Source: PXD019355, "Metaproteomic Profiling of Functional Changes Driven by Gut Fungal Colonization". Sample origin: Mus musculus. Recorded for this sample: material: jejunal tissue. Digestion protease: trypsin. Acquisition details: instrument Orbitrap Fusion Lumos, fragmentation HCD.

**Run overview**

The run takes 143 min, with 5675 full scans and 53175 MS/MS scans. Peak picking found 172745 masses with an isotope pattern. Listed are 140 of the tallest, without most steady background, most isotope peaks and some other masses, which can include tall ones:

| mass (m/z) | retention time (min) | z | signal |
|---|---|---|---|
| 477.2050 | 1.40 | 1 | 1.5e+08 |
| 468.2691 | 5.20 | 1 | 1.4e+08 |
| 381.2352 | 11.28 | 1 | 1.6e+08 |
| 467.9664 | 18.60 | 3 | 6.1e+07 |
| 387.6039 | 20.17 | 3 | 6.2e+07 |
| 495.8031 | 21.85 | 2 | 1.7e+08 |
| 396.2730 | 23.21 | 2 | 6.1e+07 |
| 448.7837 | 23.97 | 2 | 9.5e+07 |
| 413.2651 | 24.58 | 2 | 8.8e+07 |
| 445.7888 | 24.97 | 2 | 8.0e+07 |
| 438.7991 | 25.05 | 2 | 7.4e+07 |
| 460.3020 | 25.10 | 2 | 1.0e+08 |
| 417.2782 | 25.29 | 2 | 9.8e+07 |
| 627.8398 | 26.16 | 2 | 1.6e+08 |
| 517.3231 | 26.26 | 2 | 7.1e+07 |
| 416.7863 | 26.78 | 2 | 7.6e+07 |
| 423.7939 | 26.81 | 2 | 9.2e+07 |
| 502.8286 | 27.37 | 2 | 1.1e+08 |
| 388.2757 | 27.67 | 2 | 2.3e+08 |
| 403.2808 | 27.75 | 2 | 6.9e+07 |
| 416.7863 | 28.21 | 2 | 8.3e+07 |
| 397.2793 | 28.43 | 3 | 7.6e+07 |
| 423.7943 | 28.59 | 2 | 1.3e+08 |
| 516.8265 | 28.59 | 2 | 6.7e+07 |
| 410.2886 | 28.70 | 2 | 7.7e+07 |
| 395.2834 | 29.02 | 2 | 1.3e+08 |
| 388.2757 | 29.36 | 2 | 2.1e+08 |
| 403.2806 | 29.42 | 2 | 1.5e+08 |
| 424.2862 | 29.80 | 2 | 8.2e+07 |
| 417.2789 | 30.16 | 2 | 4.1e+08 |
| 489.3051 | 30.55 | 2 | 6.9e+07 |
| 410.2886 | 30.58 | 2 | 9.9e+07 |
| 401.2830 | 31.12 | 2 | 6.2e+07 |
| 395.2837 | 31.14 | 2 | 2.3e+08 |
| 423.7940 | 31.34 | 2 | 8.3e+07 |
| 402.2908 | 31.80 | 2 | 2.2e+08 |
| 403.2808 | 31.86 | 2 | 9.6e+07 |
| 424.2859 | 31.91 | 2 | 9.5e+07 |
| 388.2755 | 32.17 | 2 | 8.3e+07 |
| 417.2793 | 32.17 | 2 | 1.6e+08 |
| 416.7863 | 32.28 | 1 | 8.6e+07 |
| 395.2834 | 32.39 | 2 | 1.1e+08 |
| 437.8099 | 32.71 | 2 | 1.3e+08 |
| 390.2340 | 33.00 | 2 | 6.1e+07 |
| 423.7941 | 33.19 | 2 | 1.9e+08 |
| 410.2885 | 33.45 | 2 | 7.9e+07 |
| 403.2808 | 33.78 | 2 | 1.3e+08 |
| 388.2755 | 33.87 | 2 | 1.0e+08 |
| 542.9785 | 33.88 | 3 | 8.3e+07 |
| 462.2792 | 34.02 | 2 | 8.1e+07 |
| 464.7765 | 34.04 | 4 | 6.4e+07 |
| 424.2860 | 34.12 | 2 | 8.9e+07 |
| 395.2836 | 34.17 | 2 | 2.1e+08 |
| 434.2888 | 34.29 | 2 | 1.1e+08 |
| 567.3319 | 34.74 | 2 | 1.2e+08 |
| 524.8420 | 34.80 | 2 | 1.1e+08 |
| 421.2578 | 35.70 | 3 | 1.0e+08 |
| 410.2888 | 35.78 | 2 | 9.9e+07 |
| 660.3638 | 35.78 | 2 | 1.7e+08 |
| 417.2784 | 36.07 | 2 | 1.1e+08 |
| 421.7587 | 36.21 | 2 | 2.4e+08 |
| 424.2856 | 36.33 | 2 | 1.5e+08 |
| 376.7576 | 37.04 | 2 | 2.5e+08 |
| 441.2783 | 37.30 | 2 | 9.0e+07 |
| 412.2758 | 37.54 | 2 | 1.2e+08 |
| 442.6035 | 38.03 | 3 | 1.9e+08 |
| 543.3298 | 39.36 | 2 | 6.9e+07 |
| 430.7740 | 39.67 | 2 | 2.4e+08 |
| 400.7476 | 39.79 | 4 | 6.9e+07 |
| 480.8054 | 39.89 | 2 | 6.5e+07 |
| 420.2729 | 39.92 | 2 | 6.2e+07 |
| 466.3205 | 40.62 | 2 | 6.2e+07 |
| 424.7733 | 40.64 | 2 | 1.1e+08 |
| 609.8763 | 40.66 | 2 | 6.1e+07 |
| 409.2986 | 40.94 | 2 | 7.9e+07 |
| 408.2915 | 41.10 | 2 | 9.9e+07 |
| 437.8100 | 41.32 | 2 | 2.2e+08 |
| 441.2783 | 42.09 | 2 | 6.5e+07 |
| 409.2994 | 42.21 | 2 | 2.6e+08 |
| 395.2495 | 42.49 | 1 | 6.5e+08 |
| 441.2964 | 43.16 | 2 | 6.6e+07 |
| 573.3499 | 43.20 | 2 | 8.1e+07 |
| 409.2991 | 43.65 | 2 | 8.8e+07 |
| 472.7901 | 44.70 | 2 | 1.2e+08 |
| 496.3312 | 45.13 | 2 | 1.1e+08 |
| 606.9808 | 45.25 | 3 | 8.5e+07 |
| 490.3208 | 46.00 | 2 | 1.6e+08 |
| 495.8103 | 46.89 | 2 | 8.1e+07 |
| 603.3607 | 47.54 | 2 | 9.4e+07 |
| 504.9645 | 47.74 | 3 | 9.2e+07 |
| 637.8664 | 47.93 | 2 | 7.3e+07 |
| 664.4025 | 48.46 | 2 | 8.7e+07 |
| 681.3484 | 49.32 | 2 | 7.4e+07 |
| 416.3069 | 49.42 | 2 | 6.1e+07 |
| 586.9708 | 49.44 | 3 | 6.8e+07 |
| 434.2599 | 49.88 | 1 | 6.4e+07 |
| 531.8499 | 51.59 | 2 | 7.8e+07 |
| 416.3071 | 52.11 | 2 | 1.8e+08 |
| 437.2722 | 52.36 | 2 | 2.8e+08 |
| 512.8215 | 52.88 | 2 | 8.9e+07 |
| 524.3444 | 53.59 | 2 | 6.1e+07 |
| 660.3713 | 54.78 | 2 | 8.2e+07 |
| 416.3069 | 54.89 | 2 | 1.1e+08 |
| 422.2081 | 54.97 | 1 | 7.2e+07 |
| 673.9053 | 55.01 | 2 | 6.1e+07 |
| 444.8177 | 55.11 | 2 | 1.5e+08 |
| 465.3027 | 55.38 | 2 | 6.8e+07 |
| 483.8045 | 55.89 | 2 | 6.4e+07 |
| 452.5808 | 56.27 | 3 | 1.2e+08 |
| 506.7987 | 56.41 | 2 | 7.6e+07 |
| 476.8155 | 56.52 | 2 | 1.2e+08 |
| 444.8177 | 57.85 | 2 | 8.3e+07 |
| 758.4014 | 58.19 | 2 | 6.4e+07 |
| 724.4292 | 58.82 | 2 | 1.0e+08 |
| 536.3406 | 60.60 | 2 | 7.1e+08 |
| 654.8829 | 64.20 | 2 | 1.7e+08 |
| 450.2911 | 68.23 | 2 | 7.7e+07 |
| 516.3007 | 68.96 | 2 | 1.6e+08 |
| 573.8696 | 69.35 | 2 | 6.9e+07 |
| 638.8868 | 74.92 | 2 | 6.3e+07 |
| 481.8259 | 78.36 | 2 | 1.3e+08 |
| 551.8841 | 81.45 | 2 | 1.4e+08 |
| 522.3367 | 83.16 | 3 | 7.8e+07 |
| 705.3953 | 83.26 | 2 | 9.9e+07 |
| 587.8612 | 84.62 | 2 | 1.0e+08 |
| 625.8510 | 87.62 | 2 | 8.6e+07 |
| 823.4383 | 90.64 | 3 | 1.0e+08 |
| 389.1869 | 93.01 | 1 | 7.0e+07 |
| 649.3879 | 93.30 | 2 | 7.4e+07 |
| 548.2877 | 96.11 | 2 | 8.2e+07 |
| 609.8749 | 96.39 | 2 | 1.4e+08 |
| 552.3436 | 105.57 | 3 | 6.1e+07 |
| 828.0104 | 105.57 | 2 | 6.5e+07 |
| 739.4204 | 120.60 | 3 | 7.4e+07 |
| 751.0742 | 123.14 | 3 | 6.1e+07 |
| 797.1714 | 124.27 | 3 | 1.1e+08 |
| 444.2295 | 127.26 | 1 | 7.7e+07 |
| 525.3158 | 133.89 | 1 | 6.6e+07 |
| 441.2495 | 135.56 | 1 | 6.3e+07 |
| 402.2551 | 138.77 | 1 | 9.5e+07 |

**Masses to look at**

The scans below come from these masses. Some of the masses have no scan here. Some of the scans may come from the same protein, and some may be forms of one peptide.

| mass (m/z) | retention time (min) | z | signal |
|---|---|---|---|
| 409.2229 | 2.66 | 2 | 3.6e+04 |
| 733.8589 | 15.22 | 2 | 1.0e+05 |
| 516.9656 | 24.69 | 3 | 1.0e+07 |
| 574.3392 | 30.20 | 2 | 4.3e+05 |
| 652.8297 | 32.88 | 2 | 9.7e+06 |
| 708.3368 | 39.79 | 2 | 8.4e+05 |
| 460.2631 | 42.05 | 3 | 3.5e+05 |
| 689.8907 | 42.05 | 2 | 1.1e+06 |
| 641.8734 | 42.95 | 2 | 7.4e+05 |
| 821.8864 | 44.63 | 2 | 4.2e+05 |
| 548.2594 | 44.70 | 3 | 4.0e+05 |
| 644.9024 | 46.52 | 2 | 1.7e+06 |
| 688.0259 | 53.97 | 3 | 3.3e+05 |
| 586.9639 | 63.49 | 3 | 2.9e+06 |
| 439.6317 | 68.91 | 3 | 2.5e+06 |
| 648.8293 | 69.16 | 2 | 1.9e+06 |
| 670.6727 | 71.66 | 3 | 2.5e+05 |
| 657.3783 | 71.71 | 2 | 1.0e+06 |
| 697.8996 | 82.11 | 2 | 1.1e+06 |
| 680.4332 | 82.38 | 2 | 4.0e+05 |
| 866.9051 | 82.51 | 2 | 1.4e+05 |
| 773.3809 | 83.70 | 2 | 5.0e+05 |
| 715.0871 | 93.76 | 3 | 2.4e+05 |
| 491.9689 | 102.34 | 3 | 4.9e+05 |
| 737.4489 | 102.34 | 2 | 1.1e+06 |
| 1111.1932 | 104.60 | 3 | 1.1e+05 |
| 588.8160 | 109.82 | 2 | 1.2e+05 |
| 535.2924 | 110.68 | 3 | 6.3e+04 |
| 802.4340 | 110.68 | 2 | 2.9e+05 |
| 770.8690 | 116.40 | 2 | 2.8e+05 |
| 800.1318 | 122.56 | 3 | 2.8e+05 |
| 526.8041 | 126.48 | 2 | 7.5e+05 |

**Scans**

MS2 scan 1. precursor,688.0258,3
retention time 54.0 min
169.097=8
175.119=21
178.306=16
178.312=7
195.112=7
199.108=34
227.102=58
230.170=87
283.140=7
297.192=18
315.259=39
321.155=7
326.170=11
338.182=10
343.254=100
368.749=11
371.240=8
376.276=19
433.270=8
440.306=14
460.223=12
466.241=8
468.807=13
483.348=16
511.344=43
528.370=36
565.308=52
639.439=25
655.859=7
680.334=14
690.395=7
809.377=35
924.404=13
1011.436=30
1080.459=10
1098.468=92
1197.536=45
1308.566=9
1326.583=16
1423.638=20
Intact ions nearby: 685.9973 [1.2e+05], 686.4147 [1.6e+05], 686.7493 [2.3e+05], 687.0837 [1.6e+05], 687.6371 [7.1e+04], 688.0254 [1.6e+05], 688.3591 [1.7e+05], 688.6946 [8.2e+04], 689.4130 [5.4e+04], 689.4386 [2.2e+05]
Likeliest peptide: LPAK[+229.1629]PEVSSDEDVQYR (very strong, 99%)
Ion assignments: int. PA at 169.097, y1 at 175.119, int. PE-CO at 199.108, int. PE at 227.102, cleaved tag at 230.170, y2-NH3 at 321.155, int. PEV at 326.170, y2 at 338.182, b5²⁺ at 368.749, b6²⁺ at 433.270, y3 at 466.241, y4 at 565.308, b4 at 639.439, y5 at 680.334, y6 at 809.377, y7 at 924.404, y8 at 1011.436, y9-H2O at 1080.459, y9 at 1098.468, y10 at 1197.536, y11-H2O at 1308.566, y11 at 1326.583, y12 at 1423.638

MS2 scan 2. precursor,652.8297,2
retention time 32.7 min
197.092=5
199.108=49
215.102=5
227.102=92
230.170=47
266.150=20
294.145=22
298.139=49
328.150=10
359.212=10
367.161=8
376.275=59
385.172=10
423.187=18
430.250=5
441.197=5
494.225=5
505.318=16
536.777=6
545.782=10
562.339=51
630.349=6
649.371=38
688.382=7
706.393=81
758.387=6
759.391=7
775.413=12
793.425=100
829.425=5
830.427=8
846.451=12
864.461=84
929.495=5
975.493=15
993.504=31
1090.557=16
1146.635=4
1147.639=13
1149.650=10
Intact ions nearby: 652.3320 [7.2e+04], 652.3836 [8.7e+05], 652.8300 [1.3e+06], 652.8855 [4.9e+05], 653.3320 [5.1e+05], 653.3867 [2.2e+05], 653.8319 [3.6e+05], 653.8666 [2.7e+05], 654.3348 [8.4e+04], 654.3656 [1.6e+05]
Likeliest peptide: [+42.0106]-ATPEASGSGEK[+229.1629] (very strong, 99%)
Ion assignments: b2-H2O at 197.092, int. TP at 199.108, b2 at 215.102, int. PE at 227.102, cleaved tag at 230.170, b3-H2O at 294.145, int. PEA at 298.139, int. TPE at 328.150, y1 at 376.275, int. PEAS at 385.172, b4-H2O at 423.187, b4 at 441.197, b5-H2O at 494.225, y2 at 505.318, y9-H2O²⁺ at 536.777, y9²⁺ at 545.782, y3 at 562.339, y4 at 649.371, y5-H2O at 688.382, y5 at 706.393, y6-H2O at 775.413, y6 at 793.425, y7-H2O at 846.451, y7 at 864.461, y8-H2O at 975.493, y8 at 993.504, y9 at 1090.557

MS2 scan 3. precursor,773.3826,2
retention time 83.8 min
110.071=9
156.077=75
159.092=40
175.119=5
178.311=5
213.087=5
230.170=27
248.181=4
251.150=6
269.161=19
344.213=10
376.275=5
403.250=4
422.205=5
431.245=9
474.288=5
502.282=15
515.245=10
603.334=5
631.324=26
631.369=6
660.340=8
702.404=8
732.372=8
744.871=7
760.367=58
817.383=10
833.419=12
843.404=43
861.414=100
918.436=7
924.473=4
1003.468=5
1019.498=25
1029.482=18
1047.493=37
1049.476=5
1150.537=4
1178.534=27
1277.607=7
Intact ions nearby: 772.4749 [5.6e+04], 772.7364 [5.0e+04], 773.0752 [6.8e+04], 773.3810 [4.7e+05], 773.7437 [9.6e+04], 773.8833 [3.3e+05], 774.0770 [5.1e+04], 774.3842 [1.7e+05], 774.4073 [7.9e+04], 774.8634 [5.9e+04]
Likeliest peptide: [+229.1629]-NSAEETWMVIH (very strong, 99%)
Ion assignments: imm H at 110.071, y1 at 156.077, imm W at 159.092, cleaved tag at 230.170, y2-H2O at 251.150, y2 at 269.161, b1 at 344.213, a2 at 403.250, b2 at 431.245, a3 at 474.288, b3 at 502.282, a4 at 603.334, b4 at 631.324, a5 at 732.372, b5 at 760.367, a6 at 833.419, b6-H2O at 843.404, b6 at 861.414, a7 at 1019.498, b7-H2O at 1029.482, b7 at 1047.493, a8 at 1150.537, b8 at 1178.534, b9 at 1277.607

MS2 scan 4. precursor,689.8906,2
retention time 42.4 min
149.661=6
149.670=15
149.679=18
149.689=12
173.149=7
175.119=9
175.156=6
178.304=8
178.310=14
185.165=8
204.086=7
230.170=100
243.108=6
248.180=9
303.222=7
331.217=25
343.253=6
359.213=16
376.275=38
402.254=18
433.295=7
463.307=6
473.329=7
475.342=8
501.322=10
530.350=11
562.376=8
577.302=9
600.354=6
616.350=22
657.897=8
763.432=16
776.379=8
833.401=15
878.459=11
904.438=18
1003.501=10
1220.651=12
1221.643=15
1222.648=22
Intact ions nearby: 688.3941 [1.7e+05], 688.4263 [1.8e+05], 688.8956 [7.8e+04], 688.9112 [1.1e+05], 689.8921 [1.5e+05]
Likeliest peptide: [+229.1629]-TAVDC[+57.0215]GAVK[+229.1629] (very strong, 99%)
Ion assignments: cleaved tag at 230.170, a1 at 303.222, b1 at 331.217, y1 at 376.275, b2 at 402.254, a3 at 473.329, y2 at 475.342, b3 at 501.322, b4 at 616.350, y5 at 763.432, b5 at 776.379, b6 at 833.401, y6 at 878.459, b7 at 904.438, b8 at 1003.501

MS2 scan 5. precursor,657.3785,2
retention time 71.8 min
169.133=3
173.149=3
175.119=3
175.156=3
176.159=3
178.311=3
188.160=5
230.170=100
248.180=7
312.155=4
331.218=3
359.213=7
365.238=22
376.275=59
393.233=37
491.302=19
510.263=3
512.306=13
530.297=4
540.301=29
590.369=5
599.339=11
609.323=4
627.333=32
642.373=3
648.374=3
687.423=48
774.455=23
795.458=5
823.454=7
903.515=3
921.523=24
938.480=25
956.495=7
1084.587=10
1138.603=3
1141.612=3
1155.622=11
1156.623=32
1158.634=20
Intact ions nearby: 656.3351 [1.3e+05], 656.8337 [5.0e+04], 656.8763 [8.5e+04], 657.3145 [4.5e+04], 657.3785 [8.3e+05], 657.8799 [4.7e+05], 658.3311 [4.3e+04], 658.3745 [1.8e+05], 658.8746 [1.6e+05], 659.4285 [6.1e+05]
Likeliest peptide: [+229.1629]-YFSPVDK[+229.1629] (very strong, 99%)
Ion assignments: cleaved tag at 230.170, int. PVD at 312.155, a1 at 365.238, y1 at 376.275, b1 at 393.233, y2 at 491.302, a2 at 512.306, b2 at 540.301, y3 at 590.369, a3 at 599.339, b3-H2O at 609.323, b3 at 627.333, precursor-H2O²⁺ at 648.374, y4 at 687.423, y5 at 774.455, a5 at 795.458, b5 at 823.454, y6-H2O at 903.515, y6 at 921.523, b6 at 938.480

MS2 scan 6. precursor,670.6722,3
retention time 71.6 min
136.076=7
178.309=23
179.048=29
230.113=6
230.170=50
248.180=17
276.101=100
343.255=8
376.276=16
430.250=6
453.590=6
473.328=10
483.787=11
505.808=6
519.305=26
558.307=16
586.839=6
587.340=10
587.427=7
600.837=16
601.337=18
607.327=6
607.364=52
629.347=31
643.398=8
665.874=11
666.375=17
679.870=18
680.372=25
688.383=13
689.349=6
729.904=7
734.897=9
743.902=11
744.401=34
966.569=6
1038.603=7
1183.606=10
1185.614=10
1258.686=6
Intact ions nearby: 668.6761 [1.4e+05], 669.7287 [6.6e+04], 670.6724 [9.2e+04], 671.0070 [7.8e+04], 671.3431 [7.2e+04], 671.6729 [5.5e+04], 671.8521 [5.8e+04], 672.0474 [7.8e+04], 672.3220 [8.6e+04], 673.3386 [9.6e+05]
Likeliest peptide: [+229.1629]-K[+229.1629]YESAYGTQFTPC[+57.0215] (very strong, 99%)
Ion assignments: imm Y at 136.076, y1 at 179.048, cleaved tag at 230.170, y2 at 276.101, b4²⁺ at 483.787, b5²⁺ at 519.305, b1 at 587.427, b6²⁺ at 600.837, b6²⁺+i at 601.337, b7²⁺ at 629.347, b8²⁺ at 679.870, b8²⁺+i at 680.372, b9-H2O²⁺ at 734.897, b9²⁺ at 743.902, b4 at 966.569

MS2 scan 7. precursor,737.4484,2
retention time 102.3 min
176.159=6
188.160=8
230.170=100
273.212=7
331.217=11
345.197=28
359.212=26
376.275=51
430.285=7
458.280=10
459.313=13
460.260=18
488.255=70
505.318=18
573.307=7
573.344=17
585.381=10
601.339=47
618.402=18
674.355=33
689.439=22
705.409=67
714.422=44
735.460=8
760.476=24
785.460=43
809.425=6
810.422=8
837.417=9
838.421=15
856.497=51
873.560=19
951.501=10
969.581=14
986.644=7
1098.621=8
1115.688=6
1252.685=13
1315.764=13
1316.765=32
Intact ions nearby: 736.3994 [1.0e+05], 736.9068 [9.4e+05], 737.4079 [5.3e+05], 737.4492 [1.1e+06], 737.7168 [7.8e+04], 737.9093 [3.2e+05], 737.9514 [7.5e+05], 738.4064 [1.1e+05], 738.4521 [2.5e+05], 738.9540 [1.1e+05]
Likeliest peptide: [+229.1629]-EEILAALEK[+229.1629] (very strong, 99%)
Ion assignments: cleaved tag at 230.170, a1 at 331.217, b1 at 359.212, y1 at 376.275, a2 at 460.260, b2 at 488.255, y2 at 505.318, a3 at 573.344, b3 at 601.339, y3 at 618.402, y4 at 689.439, b4 at 714.422, y5 at 760.476, b5 at 785.460, b6 at 856.497, y6 at 873.560, b7 at 969.581, y7 at 986.644, b8 at 1098.621, y8 at 1115.688

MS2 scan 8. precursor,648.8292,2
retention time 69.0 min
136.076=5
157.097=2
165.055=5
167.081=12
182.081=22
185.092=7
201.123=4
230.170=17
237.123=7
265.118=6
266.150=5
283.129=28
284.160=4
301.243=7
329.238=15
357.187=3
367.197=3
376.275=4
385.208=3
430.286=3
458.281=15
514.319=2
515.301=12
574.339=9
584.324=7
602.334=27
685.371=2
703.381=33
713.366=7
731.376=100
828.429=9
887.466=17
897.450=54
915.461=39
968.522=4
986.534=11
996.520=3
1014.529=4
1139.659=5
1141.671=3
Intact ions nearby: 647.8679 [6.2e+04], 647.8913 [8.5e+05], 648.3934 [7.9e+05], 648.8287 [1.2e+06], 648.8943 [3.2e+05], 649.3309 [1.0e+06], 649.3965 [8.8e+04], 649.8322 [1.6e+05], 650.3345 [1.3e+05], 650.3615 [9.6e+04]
Likeliest peptide: [+229.1629]-VEGSEPSVTY (very strong, 99%)
Ion assignments: imm Y at 136.076, int. PS-CO at 157.097, int. PS-H2O at 167.081, y1 at 182.081, int. PS at 185.092, int. VT at 201.123, cleaved tag at 230.170, y2-H2O at 265.118, int. PSV-H2O at 266.150, y2 at 283.129, int. PSV at 284.160, a1 at 301.243, b1 at 329.238, int. PSVT at 385.208, a2 at 430.286, b2 at 458.281, b3 at 515.301, a4 at 574.339, b4-H2O at 584.324, b4 at 602.334, a5 at 703.381, b5-H2O at 713.366, b5 at 731.376, b6 at 828.429, a7 at 887.466, b7-H2O at 897.450, b7 at 915.461, a8 at 986.534, b8-H2O at 996.520, b8 at 1014.529

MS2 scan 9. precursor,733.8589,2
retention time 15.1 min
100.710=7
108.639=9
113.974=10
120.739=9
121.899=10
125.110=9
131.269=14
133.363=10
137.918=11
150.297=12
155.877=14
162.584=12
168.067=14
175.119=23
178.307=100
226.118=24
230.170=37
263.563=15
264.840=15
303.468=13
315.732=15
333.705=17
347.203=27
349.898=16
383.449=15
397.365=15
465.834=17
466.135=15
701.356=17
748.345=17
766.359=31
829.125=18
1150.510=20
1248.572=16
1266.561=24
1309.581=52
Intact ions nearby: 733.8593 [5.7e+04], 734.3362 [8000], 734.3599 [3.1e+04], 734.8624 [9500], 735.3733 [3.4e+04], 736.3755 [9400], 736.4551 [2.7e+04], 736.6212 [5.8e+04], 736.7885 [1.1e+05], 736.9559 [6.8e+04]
Likeliest peptide: [+229.1629]-SSC[+57.0215]TTPQEATR (moderate, 75%)
Ion assignments: y1 at 175.119, cleaved tag at 230.170, y3 at 347.203, y6 at 701.356, b5-H2O at 748.345, b5 at 766.359, y10 at 1150.510

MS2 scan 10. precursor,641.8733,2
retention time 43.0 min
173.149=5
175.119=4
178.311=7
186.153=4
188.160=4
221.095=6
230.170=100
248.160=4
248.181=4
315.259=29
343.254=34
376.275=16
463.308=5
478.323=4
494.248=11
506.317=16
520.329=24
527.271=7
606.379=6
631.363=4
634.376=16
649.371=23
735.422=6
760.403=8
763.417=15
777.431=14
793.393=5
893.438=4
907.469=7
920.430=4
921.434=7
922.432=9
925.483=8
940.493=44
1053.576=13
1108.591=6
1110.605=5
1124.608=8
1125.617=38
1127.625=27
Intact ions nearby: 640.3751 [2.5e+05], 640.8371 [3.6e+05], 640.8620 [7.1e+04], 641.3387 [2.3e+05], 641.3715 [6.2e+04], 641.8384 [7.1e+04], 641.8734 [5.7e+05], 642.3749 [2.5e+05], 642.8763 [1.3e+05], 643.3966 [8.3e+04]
Likeliest peptide: [+229.1629]-IYQEGSK[+229.1629] (very strong, 99%)
Ion assignments: cleaved tag at 230.170, a1 at 315.259, b1 at 343.254, y1 at 376.275, y2 at 463.308, a2 at 478.323, b2 at 506.317, y3 at 520.329, a3 at 606.379, y4-H2O at 631.363, b3 at 634.376, y4 at 649.371, a4 at 735.422, y5-NH3 at 760.403, b4 at 763.417, y5 at 777.431, b6 at 907.469, y6 at 940.493

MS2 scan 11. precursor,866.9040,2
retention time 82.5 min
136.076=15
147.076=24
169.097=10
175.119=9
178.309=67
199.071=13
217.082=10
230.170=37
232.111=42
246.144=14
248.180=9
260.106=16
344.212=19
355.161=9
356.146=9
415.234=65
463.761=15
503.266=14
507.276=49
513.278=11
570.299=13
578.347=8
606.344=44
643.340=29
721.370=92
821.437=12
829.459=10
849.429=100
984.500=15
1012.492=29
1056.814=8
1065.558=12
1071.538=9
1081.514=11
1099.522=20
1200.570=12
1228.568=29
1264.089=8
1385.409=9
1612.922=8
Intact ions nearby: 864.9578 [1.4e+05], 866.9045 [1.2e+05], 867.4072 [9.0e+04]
Likeliest peptide: [+229.1629]-NYVDQYSEVC[+57.0215]VQ (very strong, 99%)
Ion assignments: imm Y at 136.076, y1 at 147.076, int. SE-H2O at 199.071, int. SE at 217.082, cleaved tag at 230.170, int. VC[+57.0215]-CO at 232.111, y2 at 246.144, int. VC[+57.0215] at 260.106, b1 at 344.212, b2 at 507.276, a3 at 578.347, b3 at 606.344, b4 at 721.370, a5 at 821.437, b5 at 849.429, a6 at 984.500, b6 at 1012.492, b7-H2O at 1081.514, b7 at 1099.522, a8 at 1200.570, b8 at 1228.568

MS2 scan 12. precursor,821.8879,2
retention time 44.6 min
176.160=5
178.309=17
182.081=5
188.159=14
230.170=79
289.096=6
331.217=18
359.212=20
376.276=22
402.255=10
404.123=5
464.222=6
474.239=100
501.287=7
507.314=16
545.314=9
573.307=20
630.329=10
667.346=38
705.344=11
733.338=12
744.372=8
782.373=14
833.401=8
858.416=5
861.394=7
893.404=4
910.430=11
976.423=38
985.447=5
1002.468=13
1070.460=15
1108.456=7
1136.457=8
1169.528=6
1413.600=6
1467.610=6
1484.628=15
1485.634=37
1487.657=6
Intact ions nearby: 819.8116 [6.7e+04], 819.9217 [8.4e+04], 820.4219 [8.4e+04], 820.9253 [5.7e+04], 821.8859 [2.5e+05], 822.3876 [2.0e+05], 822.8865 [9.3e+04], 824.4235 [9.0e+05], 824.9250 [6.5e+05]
Likeliest peptide: [+229.1629]-EDVC[+57.0215]QDC[+57.0215]MK[+229.1629] (very strong, 99%)
Ion assignments: cleaved tag at 230.170, int. C[+57.0215]Q at 289.096, a1 at 331.217, b1 at 359.212, y1 at 376.276, int. C[+57.0215]QD at 404.123, b2 at 474.239, y2 at 507.314, a3 at 545.314, b3 at 573.307, y3 at 667.346, a4 at 705.344, b4 at 733.338, y4 at 782.373, a5 at 833.401, b5 at 861.394, y5-NH3 at 893.404, y5 at 910.430, b6 at 976.423, y6 at 1070.460, a7 at 1108.456, b7 at 1136.457, y7 at 1169.528

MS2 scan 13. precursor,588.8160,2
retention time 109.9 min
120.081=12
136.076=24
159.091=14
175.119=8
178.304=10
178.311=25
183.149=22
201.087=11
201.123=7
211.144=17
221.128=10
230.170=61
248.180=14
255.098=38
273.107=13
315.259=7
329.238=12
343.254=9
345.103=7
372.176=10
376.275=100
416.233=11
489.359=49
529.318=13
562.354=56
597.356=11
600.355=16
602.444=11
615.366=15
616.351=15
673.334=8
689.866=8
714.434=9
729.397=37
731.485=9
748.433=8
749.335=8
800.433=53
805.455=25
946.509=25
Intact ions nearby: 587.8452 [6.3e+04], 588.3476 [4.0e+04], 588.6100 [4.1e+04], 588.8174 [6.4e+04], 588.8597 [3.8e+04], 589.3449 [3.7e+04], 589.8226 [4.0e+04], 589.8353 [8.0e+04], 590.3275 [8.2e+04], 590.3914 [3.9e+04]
Likeliest peptide: [+42.0106]-TEVGWWK[+229.1629] (very strong, 99%)
Ion assignments: imm W at 159.091, cleaved tag at 230.170, b2-H2O at 255.098, b2 at 273.107, b3 at 372.176, y1 at 376.275, y2 at 562.354, y3 at 748.433, y4 at 805.455

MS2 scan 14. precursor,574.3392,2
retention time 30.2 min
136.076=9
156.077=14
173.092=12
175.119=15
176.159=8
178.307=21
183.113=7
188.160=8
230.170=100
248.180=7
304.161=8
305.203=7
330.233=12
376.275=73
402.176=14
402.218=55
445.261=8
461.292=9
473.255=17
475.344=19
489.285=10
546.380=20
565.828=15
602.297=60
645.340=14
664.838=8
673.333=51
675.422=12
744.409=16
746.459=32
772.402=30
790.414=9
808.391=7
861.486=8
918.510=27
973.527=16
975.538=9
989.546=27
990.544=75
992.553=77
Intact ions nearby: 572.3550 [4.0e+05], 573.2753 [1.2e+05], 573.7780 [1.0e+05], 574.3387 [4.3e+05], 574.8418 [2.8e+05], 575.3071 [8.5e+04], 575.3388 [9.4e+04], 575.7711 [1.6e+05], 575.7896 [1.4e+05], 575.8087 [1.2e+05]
Likeliest peptide: [+229.1629]-GDAEAVK[+229.1629] (very strong, 99%)
Ion assignments: cleaved tag at 230.170, y1 at 376.275, b2 at 402.218, a3 at 445.261, b3 at 473.255, y2 at 475.344, y3 at 546.380, precursor-NH3²⁺ at 565.828, b4 at 602.297, a5 at 645.340, b5 at 673.333, y4 at 675.422, a6 at 744.409, y5 at 746.459, b6 at 772.402, y6 at 861.486

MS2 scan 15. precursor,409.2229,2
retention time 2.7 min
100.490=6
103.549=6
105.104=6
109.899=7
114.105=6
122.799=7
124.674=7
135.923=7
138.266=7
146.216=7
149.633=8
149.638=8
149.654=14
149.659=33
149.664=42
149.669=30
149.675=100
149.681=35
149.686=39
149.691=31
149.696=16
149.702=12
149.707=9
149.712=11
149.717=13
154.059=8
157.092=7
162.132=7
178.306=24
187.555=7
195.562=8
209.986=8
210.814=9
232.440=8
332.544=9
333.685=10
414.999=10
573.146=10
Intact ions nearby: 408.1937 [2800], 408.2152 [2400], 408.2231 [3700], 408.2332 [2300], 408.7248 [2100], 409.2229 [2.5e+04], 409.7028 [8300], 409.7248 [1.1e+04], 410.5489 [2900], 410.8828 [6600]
Likeliest peptide: no confident match

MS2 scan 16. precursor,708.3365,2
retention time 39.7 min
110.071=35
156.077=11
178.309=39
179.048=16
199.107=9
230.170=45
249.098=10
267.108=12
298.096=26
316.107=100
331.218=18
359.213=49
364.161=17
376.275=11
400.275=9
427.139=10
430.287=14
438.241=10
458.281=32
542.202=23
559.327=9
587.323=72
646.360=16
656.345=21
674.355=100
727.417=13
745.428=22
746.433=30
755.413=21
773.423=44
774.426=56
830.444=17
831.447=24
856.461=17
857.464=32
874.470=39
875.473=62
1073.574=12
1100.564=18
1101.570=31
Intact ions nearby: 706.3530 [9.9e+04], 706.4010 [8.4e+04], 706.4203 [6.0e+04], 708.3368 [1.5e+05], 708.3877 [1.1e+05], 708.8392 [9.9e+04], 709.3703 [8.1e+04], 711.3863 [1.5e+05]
Likeliest peptide: [+229.1629]-EVESVTPEHC[+57.0215] (very strong, 99%)
Ion assignments: imm H at 110.071, y1 at 179.048, int. TP at 199.107, cleaved tag at 230.170, int. EH-H2O at 249.098, int. EH at 267.108, y2-H2O at 298.096, y2 at 316.107, a1 at 331.218, b1 at 359.213, int. PEH at 364.161, y3-H2O at 427.139, a2 at 430.287, b2 at 458.281, y4 at 542.202, a3 at 559.327, b3 at 587.323, a4 at 646.360, b4-H2O at 656.345, b4 at 674.355, a5 at 745.428, b5-H2O at 755.413, b5 at 773.423, b6-H2O at 856.461, b6 at 874.470, b8 at 1100.564

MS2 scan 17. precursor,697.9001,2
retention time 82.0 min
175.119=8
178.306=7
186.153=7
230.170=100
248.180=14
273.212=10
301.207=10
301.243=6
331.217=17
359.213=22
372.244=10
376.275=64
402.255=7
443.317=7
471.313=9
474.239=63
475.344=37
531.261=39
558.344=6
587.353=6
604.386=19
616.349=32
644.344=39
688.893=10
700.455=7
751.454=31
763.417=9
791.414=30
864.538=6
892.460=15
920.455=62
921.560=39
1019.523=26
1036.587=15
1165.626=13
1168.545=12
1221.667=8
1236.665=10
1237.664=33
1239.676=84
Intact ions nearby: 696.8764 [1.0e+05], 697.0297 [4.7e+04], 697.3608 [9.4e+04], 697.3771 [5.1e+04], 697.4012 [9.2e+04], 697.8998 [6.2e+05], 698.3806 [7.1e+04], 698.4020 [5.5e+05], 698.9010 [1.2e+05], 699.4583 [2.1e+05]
Likeliest peptide: [+229.1629]-EDGILVLNHR (moderate, 75%)
Ion assignments: y1 at 175.119, cleaved tag at 230.170, a1 at 331.217, b1 at 359.213, b2 at 474.239, b3 at 531.261, a4 at 616.349, b4 at 644.344, precursor-H2O²⁺ at 688.893, y6 at 751.454, y7 at 864.538, y8 at 921.560, y9 at 1036.587

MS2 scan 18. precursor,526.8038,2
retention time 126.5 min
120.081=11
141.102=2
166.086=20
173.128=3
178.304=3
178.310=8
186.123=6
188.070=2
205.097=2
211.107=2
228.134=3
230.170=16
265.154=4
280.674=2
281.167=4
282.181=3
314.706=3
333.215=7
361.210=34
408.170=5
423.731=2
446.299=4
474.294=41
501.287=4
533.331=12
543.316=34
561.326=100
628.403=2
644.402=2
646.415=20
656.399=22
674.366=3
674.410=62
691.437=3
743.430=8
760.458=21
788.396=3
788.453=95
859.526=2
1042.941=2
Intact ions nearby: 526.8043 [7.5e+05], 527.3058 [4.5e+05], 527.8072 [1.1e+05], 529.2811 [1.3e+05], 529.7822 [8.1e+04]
Likeliest peptide: [+229.1629]-MLSLNVF (very strong, 99%)
Ion assignments: imm F at 120.081, y1 at 166.086, int. LN at 228.134, cleaved tag at 230.170, y2 at 265.154, a1 at 333.215, b1 at 361.210, a2 at 446.299, b2 at 474.294, a3 at 533.331, b3-H2O at 543.316, b3 at 561.326, a4 at 646.415, b4-H2O at 656.399, b4 at 674.410, a5 at 760.458, b5 at 788.453

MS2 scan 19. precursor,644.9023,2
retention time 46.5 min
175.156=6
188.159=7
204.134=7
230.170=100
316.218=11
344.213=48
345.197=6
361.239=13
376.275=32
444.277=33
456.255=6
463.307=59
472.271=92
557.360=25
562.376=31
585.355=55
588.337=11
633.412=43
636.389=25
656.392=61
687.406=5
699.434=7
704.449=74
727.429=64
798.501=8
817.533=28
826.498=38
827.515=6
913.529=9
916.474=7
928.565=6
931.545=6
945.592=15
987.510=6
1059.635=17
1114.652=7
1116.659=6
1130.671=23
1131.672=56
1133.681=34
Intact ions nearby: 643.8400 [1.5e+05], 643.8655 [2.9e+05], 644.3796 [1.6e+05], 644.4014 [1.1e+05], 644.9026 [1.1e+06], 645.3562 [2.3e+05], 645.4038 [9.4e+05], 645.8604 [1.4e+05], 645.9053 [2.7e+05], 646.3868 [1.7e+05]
Likeliest peptide: [+229.1629]-NQIAAVSK[+229.1629] (very strong, 99%)
Ion assignments: cleaved tag at 230.170, a1 at 316.218, b1 at 344.213, y1 at 376.275, a2 at 444.277, y2 at 463.307, b2 at 472.271, a3 at 557.360, y3 at 562.376, b3 at 585.355, y4 at 633.412, precursor-NH3²⁺ at 636.389, b4 at 656.392, a5 at 699.434, y5 at 704.449, b5 at 727.429, a6 at 798.501, y6 at 817.533, b6 at 826.498, b7 at 913.529, y7-NH3 at 928.565, y7 at 945.592

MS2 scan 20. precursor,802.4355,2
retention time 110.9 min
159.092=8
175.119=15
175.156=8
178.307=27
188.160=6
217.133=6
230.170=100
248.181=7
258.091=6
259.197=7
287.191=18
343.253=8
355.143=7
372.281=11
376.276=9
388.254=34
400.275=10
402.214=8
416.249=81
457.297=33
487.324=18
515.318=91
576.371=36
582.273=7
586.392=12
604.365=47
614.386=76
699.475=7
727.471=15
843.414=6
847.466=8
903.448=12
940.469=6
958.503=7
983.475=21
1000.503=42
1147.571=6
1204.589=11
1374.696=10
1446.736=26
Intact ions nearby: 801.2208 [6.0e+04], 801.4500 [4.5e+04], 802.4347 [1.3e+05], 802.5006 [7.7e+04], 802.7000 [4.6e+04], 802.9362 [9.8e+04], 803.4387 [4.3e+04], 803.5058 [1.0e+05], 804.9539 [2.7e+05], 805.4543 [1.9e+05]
Likeliest peptide: [+229.1629]-GLGFPPC[+57.0215]LGGPFR (very strong, 99%)
Ion assignments: y1 at 175.119, cleaved tag at 230.170, a1 at 259.197, b1 at 287.191, int. PPC[+57.0215] at 355.143, a2 at 372.281, b2 at 400.275, y3-NH3 at 402.214, b3 at 457.297, a4 at 576.371, int. PPC[+57.0215]LGG at 582.273, b4 at 604.365, y8 at 903.448, b7 at 958.503, y9-NH3 at 983.475, y9 at 1000.503, y10 at 1147.571, y11 at 1204.589

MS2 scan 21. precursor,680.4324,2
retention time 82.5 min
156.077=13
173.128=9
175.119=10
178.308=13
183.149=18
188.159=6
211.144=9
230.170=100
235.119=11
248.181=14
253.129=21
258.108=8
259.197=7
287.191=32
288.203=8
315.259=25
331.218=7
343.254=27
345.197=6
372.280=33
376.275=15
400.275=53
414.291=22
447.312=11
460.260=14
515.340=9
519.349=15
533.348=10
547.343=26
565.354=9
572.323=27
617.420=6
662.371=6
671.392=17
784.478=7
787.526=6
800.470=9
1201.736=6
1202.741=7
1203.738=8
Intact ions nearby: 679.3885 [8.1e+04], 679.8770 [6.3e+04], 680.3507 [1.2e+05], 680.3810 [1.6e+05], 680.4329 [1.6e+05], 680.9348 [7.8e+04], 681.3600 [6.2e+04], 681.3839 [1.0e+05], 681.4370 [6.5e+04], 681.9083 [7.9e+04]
Likeliest peptide: [+229.1629]-TELGLGIAK[+229.1629] (strong, 90%)
Ion assignments: cleaved tag at 230.170, b1 at 331.218, y1 at 376.275, y2 at 447.312, b2 at 460.260, y4 at 617.420, y6 at 787.526, b6 at 800.470

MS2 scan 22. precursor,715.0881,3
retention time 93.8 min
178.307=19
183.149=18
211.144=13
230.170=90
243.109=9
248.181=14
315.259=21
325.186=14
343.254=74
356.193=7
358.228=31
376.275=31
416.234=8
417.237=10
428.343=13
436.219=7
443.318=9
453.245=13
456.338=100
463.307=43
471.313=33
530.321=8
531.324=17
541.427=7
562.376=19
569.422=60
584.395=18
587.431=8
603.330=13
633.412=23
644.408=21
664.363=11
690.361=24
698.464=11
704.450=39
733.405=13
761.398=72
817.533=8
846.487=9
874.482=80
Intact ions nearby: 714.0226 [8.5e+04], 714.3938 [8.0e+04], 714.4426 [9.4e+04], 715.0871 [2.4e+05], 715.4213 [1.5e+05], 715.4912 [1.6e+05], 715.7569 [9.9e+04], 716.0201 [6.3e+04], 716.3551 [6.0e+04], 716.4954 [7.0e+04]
Compared with scan 19, the neutral mass is about 854.45 Da heavier. Shared peaks include scan 19's y1, y2, y3, y4, y5 and y6.
Likeliest peptide: [+229.1629]-ASNTSALPINQIAAVSK[+229.1629] (very strong, 99%)
Ion assignments: cleaved tag at 230.170, int. PIN at 325.186, int. INQ at 356.193, y1 at 376.275, int. PINQ at 453.245, y2 at 463.307, y8²⁺ at 530.321, y3 at 562.376, b4 at 603.330, y4 at 633.412, b5 at 690.361, y5 at 704.450, a6 at 733.405, b6 at 761.398, y6 at 817.533, a7 at 846.487, b7 at 874.482

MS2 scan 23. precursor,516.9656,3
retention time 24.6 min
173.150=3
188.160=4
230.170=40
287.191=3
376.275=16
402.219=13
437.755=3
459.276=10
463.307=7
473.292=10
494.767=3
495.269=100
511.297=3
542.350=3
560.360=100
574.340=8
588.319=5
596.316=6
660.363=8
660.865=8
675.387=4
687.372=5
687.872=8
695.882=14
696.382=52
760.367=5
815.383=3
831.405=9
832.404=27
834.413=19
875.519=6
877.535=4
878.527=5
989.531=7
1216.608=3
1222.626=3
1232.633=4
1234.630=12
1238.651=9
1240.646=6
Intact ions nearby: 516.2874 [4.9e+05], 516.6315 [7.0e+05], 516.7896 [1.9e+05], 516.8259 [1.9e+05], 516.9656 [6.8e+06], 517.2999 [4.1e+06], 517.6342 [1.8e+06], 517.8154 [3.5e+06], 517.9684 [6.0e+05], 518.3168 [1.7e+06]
Likeliest peptide: [+229.1629]-GDDK[+229.1629]DPSK[+229.1629] (very strong, 99%)
Ion assignments: cleaved tag at 230.170, b1 at 287.191, y1 at 376.275, b2 at 402.219, b4²⁺ at 437.755, y2 at 463.307, int. DK[+229.1629] at 473.292, b5²⁺ at 495.269, y3-H2O at 542.350, y3 at 560.360, y6²⁺ at 574.340, int. DDK[+229.1629] at 588.319, y4 at 675.387, b5 at 989.531

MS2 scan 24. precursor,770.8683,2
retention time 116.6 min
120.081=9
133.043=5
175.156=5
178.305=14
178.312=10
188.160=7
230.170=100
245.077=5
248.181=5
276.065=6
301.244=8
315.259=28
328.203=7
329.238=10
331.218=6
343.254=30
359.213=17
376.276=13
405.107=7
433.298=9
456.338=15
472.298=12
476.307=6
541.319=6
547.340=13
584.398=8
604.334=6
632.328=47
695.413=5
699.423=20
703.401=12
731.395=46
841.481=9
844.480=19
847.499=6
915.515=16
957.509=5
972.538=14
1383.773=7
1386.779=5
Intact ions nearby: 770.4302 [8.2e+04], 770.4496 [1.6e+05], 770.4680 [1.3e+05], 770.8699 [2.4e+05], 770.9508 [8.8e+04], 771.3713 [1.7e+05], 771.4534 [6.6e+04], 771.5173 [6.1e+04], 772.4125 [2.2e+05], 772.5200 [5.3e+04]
Likeliest peptide: [+229.1629]-EIC[+57.0215]VLAGFC[+57.0215]NE (very strong, 99%)
Ion assignments: imm F at 120.081, imm C(cam) at 133.043, cleaved tag at 230.170, y2-NH3 at 245.077, a1 at 331.218, b1 at 359.213, y3-NH3 at 405.107, b2 at 472.298, a3 at 604.334, b3 at 632.328, a4 at 703.401, b4 at 731.395, b5 at 844.480, b6 at 915.515, b7 at 972.538

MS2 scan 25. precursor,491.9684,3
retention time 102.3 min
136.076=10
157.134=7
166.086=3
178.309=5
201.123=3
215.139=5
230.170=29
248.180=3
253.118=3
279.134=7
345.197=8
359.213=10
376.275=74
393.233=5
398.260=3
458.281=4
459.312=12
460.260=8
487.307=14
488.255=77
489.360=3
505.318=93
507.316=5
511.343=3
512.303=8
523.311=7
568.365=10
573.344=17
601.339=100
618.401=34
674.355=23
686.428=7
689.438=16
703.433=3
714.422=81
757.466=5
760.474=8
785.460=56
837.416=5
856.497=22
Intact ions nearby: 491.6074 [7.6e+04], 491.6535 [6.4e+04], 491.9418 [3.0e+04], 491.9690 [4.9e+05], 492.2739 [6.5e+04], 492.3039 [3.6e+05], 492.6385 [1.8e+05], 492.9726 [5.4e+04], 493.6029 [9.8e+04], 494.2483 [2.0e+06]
The same neutral mass as scan 7, in a different charge state and at about the same time. Recurring here: that scan's b4, b5, b6, y1, y2, y3, y4 and y5.
Likeliest peptide: [+229.1629]-EEILAALEK[+229.1629] (very strong, 99%)
Ion assignments: cleaved tag at 230.170, b1 at 359.213, y1 at 376.275, a2 at 460.260, y2-H2O at 487.307, b2 at 488.255, y2 at 505.318, a3 at 573.344, b3 at 601.339, y3 at 618.401, a4 at 686.428, y4 at 689.438, b4 at 714.422, a5 at 757.466, y5 at 760.474, b5 at 785.460, b6 at 856.497

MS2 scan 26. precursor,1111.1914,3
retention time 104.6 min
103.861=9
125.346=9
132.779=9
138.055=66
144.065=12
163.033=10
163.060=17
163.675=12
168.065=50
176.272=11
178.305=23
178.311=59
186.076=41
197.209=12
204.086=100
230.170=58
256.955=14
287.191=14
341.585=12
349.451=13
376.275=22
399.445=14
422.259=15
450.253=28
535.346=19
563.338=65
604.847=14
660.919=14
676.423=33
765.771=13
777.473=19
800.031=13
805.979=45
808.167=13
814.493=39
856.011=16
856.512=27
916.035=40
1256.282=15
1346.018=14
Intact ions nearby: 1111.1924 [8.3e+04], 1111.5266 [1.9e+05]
Likeliest peptide: [+229.1629]-GYLLTLN[+1702.5813]FTK[+229.1629] via the M+1 peak (strong, 90%)
Ion assignments: ox HexNAc fragment at 138.055, ox HexNAc fragment at 144.065, ox HexNAc-2H2O at 168.065, ox HexNAc-H2O at 186.076, ox HexNAc at 204.086, cleaved tag at 230.170, b1 at 287.191, y1 at 376.275, a2 at 422.259, b2 at 450.253, a3 at 535.346, b3 at 563.338, b4 at 676.423, b5 at 777.473, Y0²⁺ at 814.493, Y1²⁺ at 916.035

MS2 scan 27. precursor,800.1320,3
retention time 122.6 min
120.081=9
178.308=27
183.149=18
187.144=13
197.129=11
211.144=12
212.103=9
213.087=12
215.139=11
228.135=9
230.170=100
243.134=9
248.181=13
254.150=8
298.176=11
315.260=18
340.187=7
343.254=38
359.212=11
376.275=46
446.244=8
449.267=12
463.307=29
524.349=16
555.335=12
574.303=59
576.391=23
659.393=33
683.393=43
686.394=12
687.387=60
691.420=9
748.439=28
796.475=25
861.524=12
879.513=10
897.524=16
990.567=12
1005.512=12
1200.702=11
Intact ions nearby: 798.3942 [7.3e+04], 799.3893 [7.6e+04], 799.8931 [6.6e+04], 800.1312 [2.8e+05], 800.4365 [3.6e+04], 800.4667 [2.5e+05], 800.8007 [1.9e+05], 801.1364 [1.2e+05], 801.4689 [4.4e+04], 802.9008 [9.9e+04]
Likeliest peptide: [+229.1629]-IPDAGITLTSPIELGDISK[+229.1629] (very strong, 99%)
Ion assignments: int. PI-CO at 183.149, int. IT-CO at 187.144, int. IT-H2O at 197.129, int. PI at 211.144, int. PD at 213.087, int. IT at 215.139, cleaved tag at 230.170, int. IE at 243.134, int. SPI at 298.176, a1 at 315.260, int. PIE at 340.187, b1 at 343.254, y1 at 376.275, y2 at 463.307, b3 at 555.335, y3 at 576.391, b5 at 683.393, y4 at 691.420, y5 at 748.439, b6 at 796.475, y6 at 861.524, b7-H2O at 879.513, b7 at 897.524, y7 at 990.567, y9 at 1200.702

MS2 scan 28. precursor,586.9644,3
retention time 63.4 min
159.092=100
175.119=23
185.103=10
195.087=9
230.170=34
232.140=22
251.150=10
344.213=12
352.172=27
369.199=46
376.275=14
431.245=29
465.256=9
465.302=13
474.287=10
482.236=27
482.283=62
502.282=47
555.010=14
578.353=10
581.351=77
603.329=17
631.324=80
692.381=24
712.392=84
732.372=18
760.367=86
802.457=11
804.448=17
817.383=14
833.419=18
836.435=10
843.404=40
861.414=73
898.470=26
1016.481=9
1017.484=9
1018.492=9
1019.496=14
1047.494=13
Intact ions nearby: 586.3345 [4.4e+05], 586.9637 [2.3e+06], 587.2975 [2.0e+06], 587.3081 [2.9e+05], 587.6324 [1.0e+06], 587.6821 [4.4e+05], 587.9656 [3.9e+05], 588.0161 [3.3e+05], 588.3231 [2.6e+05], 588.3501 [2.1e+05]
Against scan 3, the neutral mass is about 213.12 Da heavier. Recurring here: scan 3's b1, b2, b3, b4, b5, b6 and b7. Moved by the same mass: that scan's y1 to 369.199 (y3 here), y2 to 482.283 (y4 here).
Likeliest peptide: [+229.1629]-NSAEETWMVIHGR (very strong, 99%)
Ion assignments: imm W at 159.092, y1 at 175.119, y3²⁺ at 185.103, int. HG at 195.087, cleaved tag at 230.170, y2 at 232.140, int. IH at 251.150, b1 at 344.213, y3-NH3 at 352.172, y3 at 369.199, b2 at 431.245, y4-NH3 at 465.256, a3 at 474.287, y4 at 482.283, b3 at 502.282, y5 at 581.351, a4 at 603.329, b4 at 631.324, y6 at 712.392, a5 at 732.372, b5 at 760.367, a6 at 833.419, b6-H2O at 843.404, b6 at 861.414, y7 at 898.470, a7 at 1019.496, b7 at 1047.494

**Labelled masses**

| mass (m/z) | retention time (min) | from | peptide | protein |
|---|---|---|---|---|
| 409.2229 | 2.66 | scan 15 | unknown | - |
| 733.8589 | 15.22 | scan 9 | [+229.1629]-SSC[+57.0215]TTPQEATR (uncertain) | Hadha, if the peptide is right |
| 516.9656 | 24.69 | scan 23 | [+229.1629]-GDDK[+229.1629]DPSK[+229.1629] | Cyb5b |
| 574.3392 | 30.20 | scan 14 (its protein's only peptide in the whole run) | [+229.1629]-GDAEAVK[+229.1629] | Lgmn (rests on one peptide) |
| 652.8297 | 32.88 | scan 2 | [+42.0106]-ATPEASGSGEK[+229.1629] | Cyb5b |
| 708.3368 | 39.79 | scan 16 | [+229.1629]-EVESVTPEHC[+57.0215] | Hadha |
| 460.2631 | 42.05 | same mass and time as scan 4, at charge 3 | [+229.1629]-TAVDC[+57.0215]GAVK[+229.1629] | Psap |
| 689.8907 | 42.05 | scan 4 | [+229.1629]-TAVDC[+57.0215]GAVK[+229.1629] | Psap |
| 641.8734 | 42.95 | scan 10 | [+229.1629]-IYQEGSK[+229.1629] | Hadha |
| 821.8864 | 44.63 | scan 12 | [+229.1629]-EDVC[+57.0215]QDC[+57.0215]MK[+229.1629] | Psap |
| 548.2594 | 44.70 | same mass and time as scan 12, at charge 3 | [+229.1629]-EDVC[+57.0215]QDC[+57.0215]MK[+229.1629] | Psap |
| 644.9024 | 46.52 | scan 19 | [+229.1629]-NQIAAVSK[+229.1629] | Hadha |
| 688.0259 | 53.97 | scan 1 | LPAK[+229.1629]PEVSSDEDVQYR | Hadha |
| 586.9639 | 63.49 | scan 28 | [+229.1629]-NSAEETWMVIHGR | Cyb5b |
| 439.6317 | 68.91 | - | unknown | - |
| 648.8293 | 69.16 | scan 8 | [+229.1629]-VEGSEPSVTY | Cyb5b |
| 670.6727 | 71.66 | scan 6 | [+229.1629]-K[+229.1629]YESAYGTQFTPC[+57.0215] | Hadha |
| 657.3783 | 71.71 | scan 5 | [+229.1629]-YFSPVDK[+229.1629] | Hadha |
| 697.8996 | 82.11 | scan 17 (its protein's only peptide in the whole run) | [+229.1629]-EDGILVLNHR (uncertain) | Pdia2, if the peptide is right (rests on one peptide) |
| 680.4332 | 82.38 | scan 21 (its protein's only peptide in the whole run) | [+229.1629]-TELGLGIAK[+229.1629] | Smpd2 (rests on one peptide) |
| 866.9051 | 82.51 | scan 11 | [+229.1629]-NYVDQYSEVC[+57.0215]VQ | Psap |
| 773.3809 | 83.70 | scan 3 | [+229.1629]-NSAEETWMVIH | Cyb5b |
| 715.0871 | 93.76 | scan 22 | [+229.1629]-ASNTSALPINQIAAVSK[+229.1629] | Hadha |
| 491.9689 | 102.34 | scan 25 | [+229.1629]-EEILAALEK[+229.1629] | Psap |
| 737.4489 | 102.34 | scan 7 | [+229.1629]-EEILAALEK[+229.1629] | Psap |
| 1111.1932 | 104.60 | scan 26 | [+229.1629]-GYLLTLN[+1702.5813]FTK[+229.1629] via the M+1 peak | Lamp1 |
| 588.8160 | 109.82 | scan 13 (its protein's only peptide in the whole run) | [+42.0106]-TEVGWWK[+229.1629] | Prr15l (rests on one peptide) |
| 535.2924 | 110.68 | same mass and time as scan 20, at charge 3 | [+229.1629]-GLGFPPC[+57.0215]LGGPFR | Hadha |
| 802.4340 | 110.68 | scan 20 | [+229.1629]-GLGFPPC[+57.0215]LGGPFR | Hadha |
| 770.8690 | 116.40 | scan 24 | [+229.1629]-EIC[+57.0215]VLAGFC[+57.0215]NE | Psap |
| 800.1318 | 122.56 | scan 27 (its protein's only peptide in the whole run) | [+229.1629]-IPDAGITLTSPIELGDISK[+229.1629] | Sult6b2 (rests on one peptide) |
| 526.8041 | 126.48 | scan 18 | [+229.1629]-MLSLNVF | Lamp1 |

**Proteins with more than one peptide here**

- Scans 1, 5, 6, 10, 16, 19, 20 and 22: 8 peptides of Trifunctional enzyme subunit alpha, mitochondrial (Hadha, Q8BMS1). These scans cover residues 461-470, 473-489, 499-505, 638-644, 661-676, 707-719 and 735-747 of its 763 residues. Scan 9 may belong here too.
- Scans 2, 3, 8, 23 and 28: 5 peptides of Cytochrome b5 type B (Cyb5b, Q9CQX2). These scans cover residues 2-22, 32-44 and 104-111 of its 146 residues.
- Scans 4, 7, 11, 12, 24 and 25: 5 peptides of Prosaposin (Psap, Q61207). These scans cover residues 38-46, 194-202, 242-253, 265-275 and 463-471 of its 557 residues.
- Scans 18 and 26: 2 peptides of Lysosome-associated membrane glycoprotein 1 (Lamp1, P11438). These scans cover residues 91-100 and 338-344 of its 406 residues.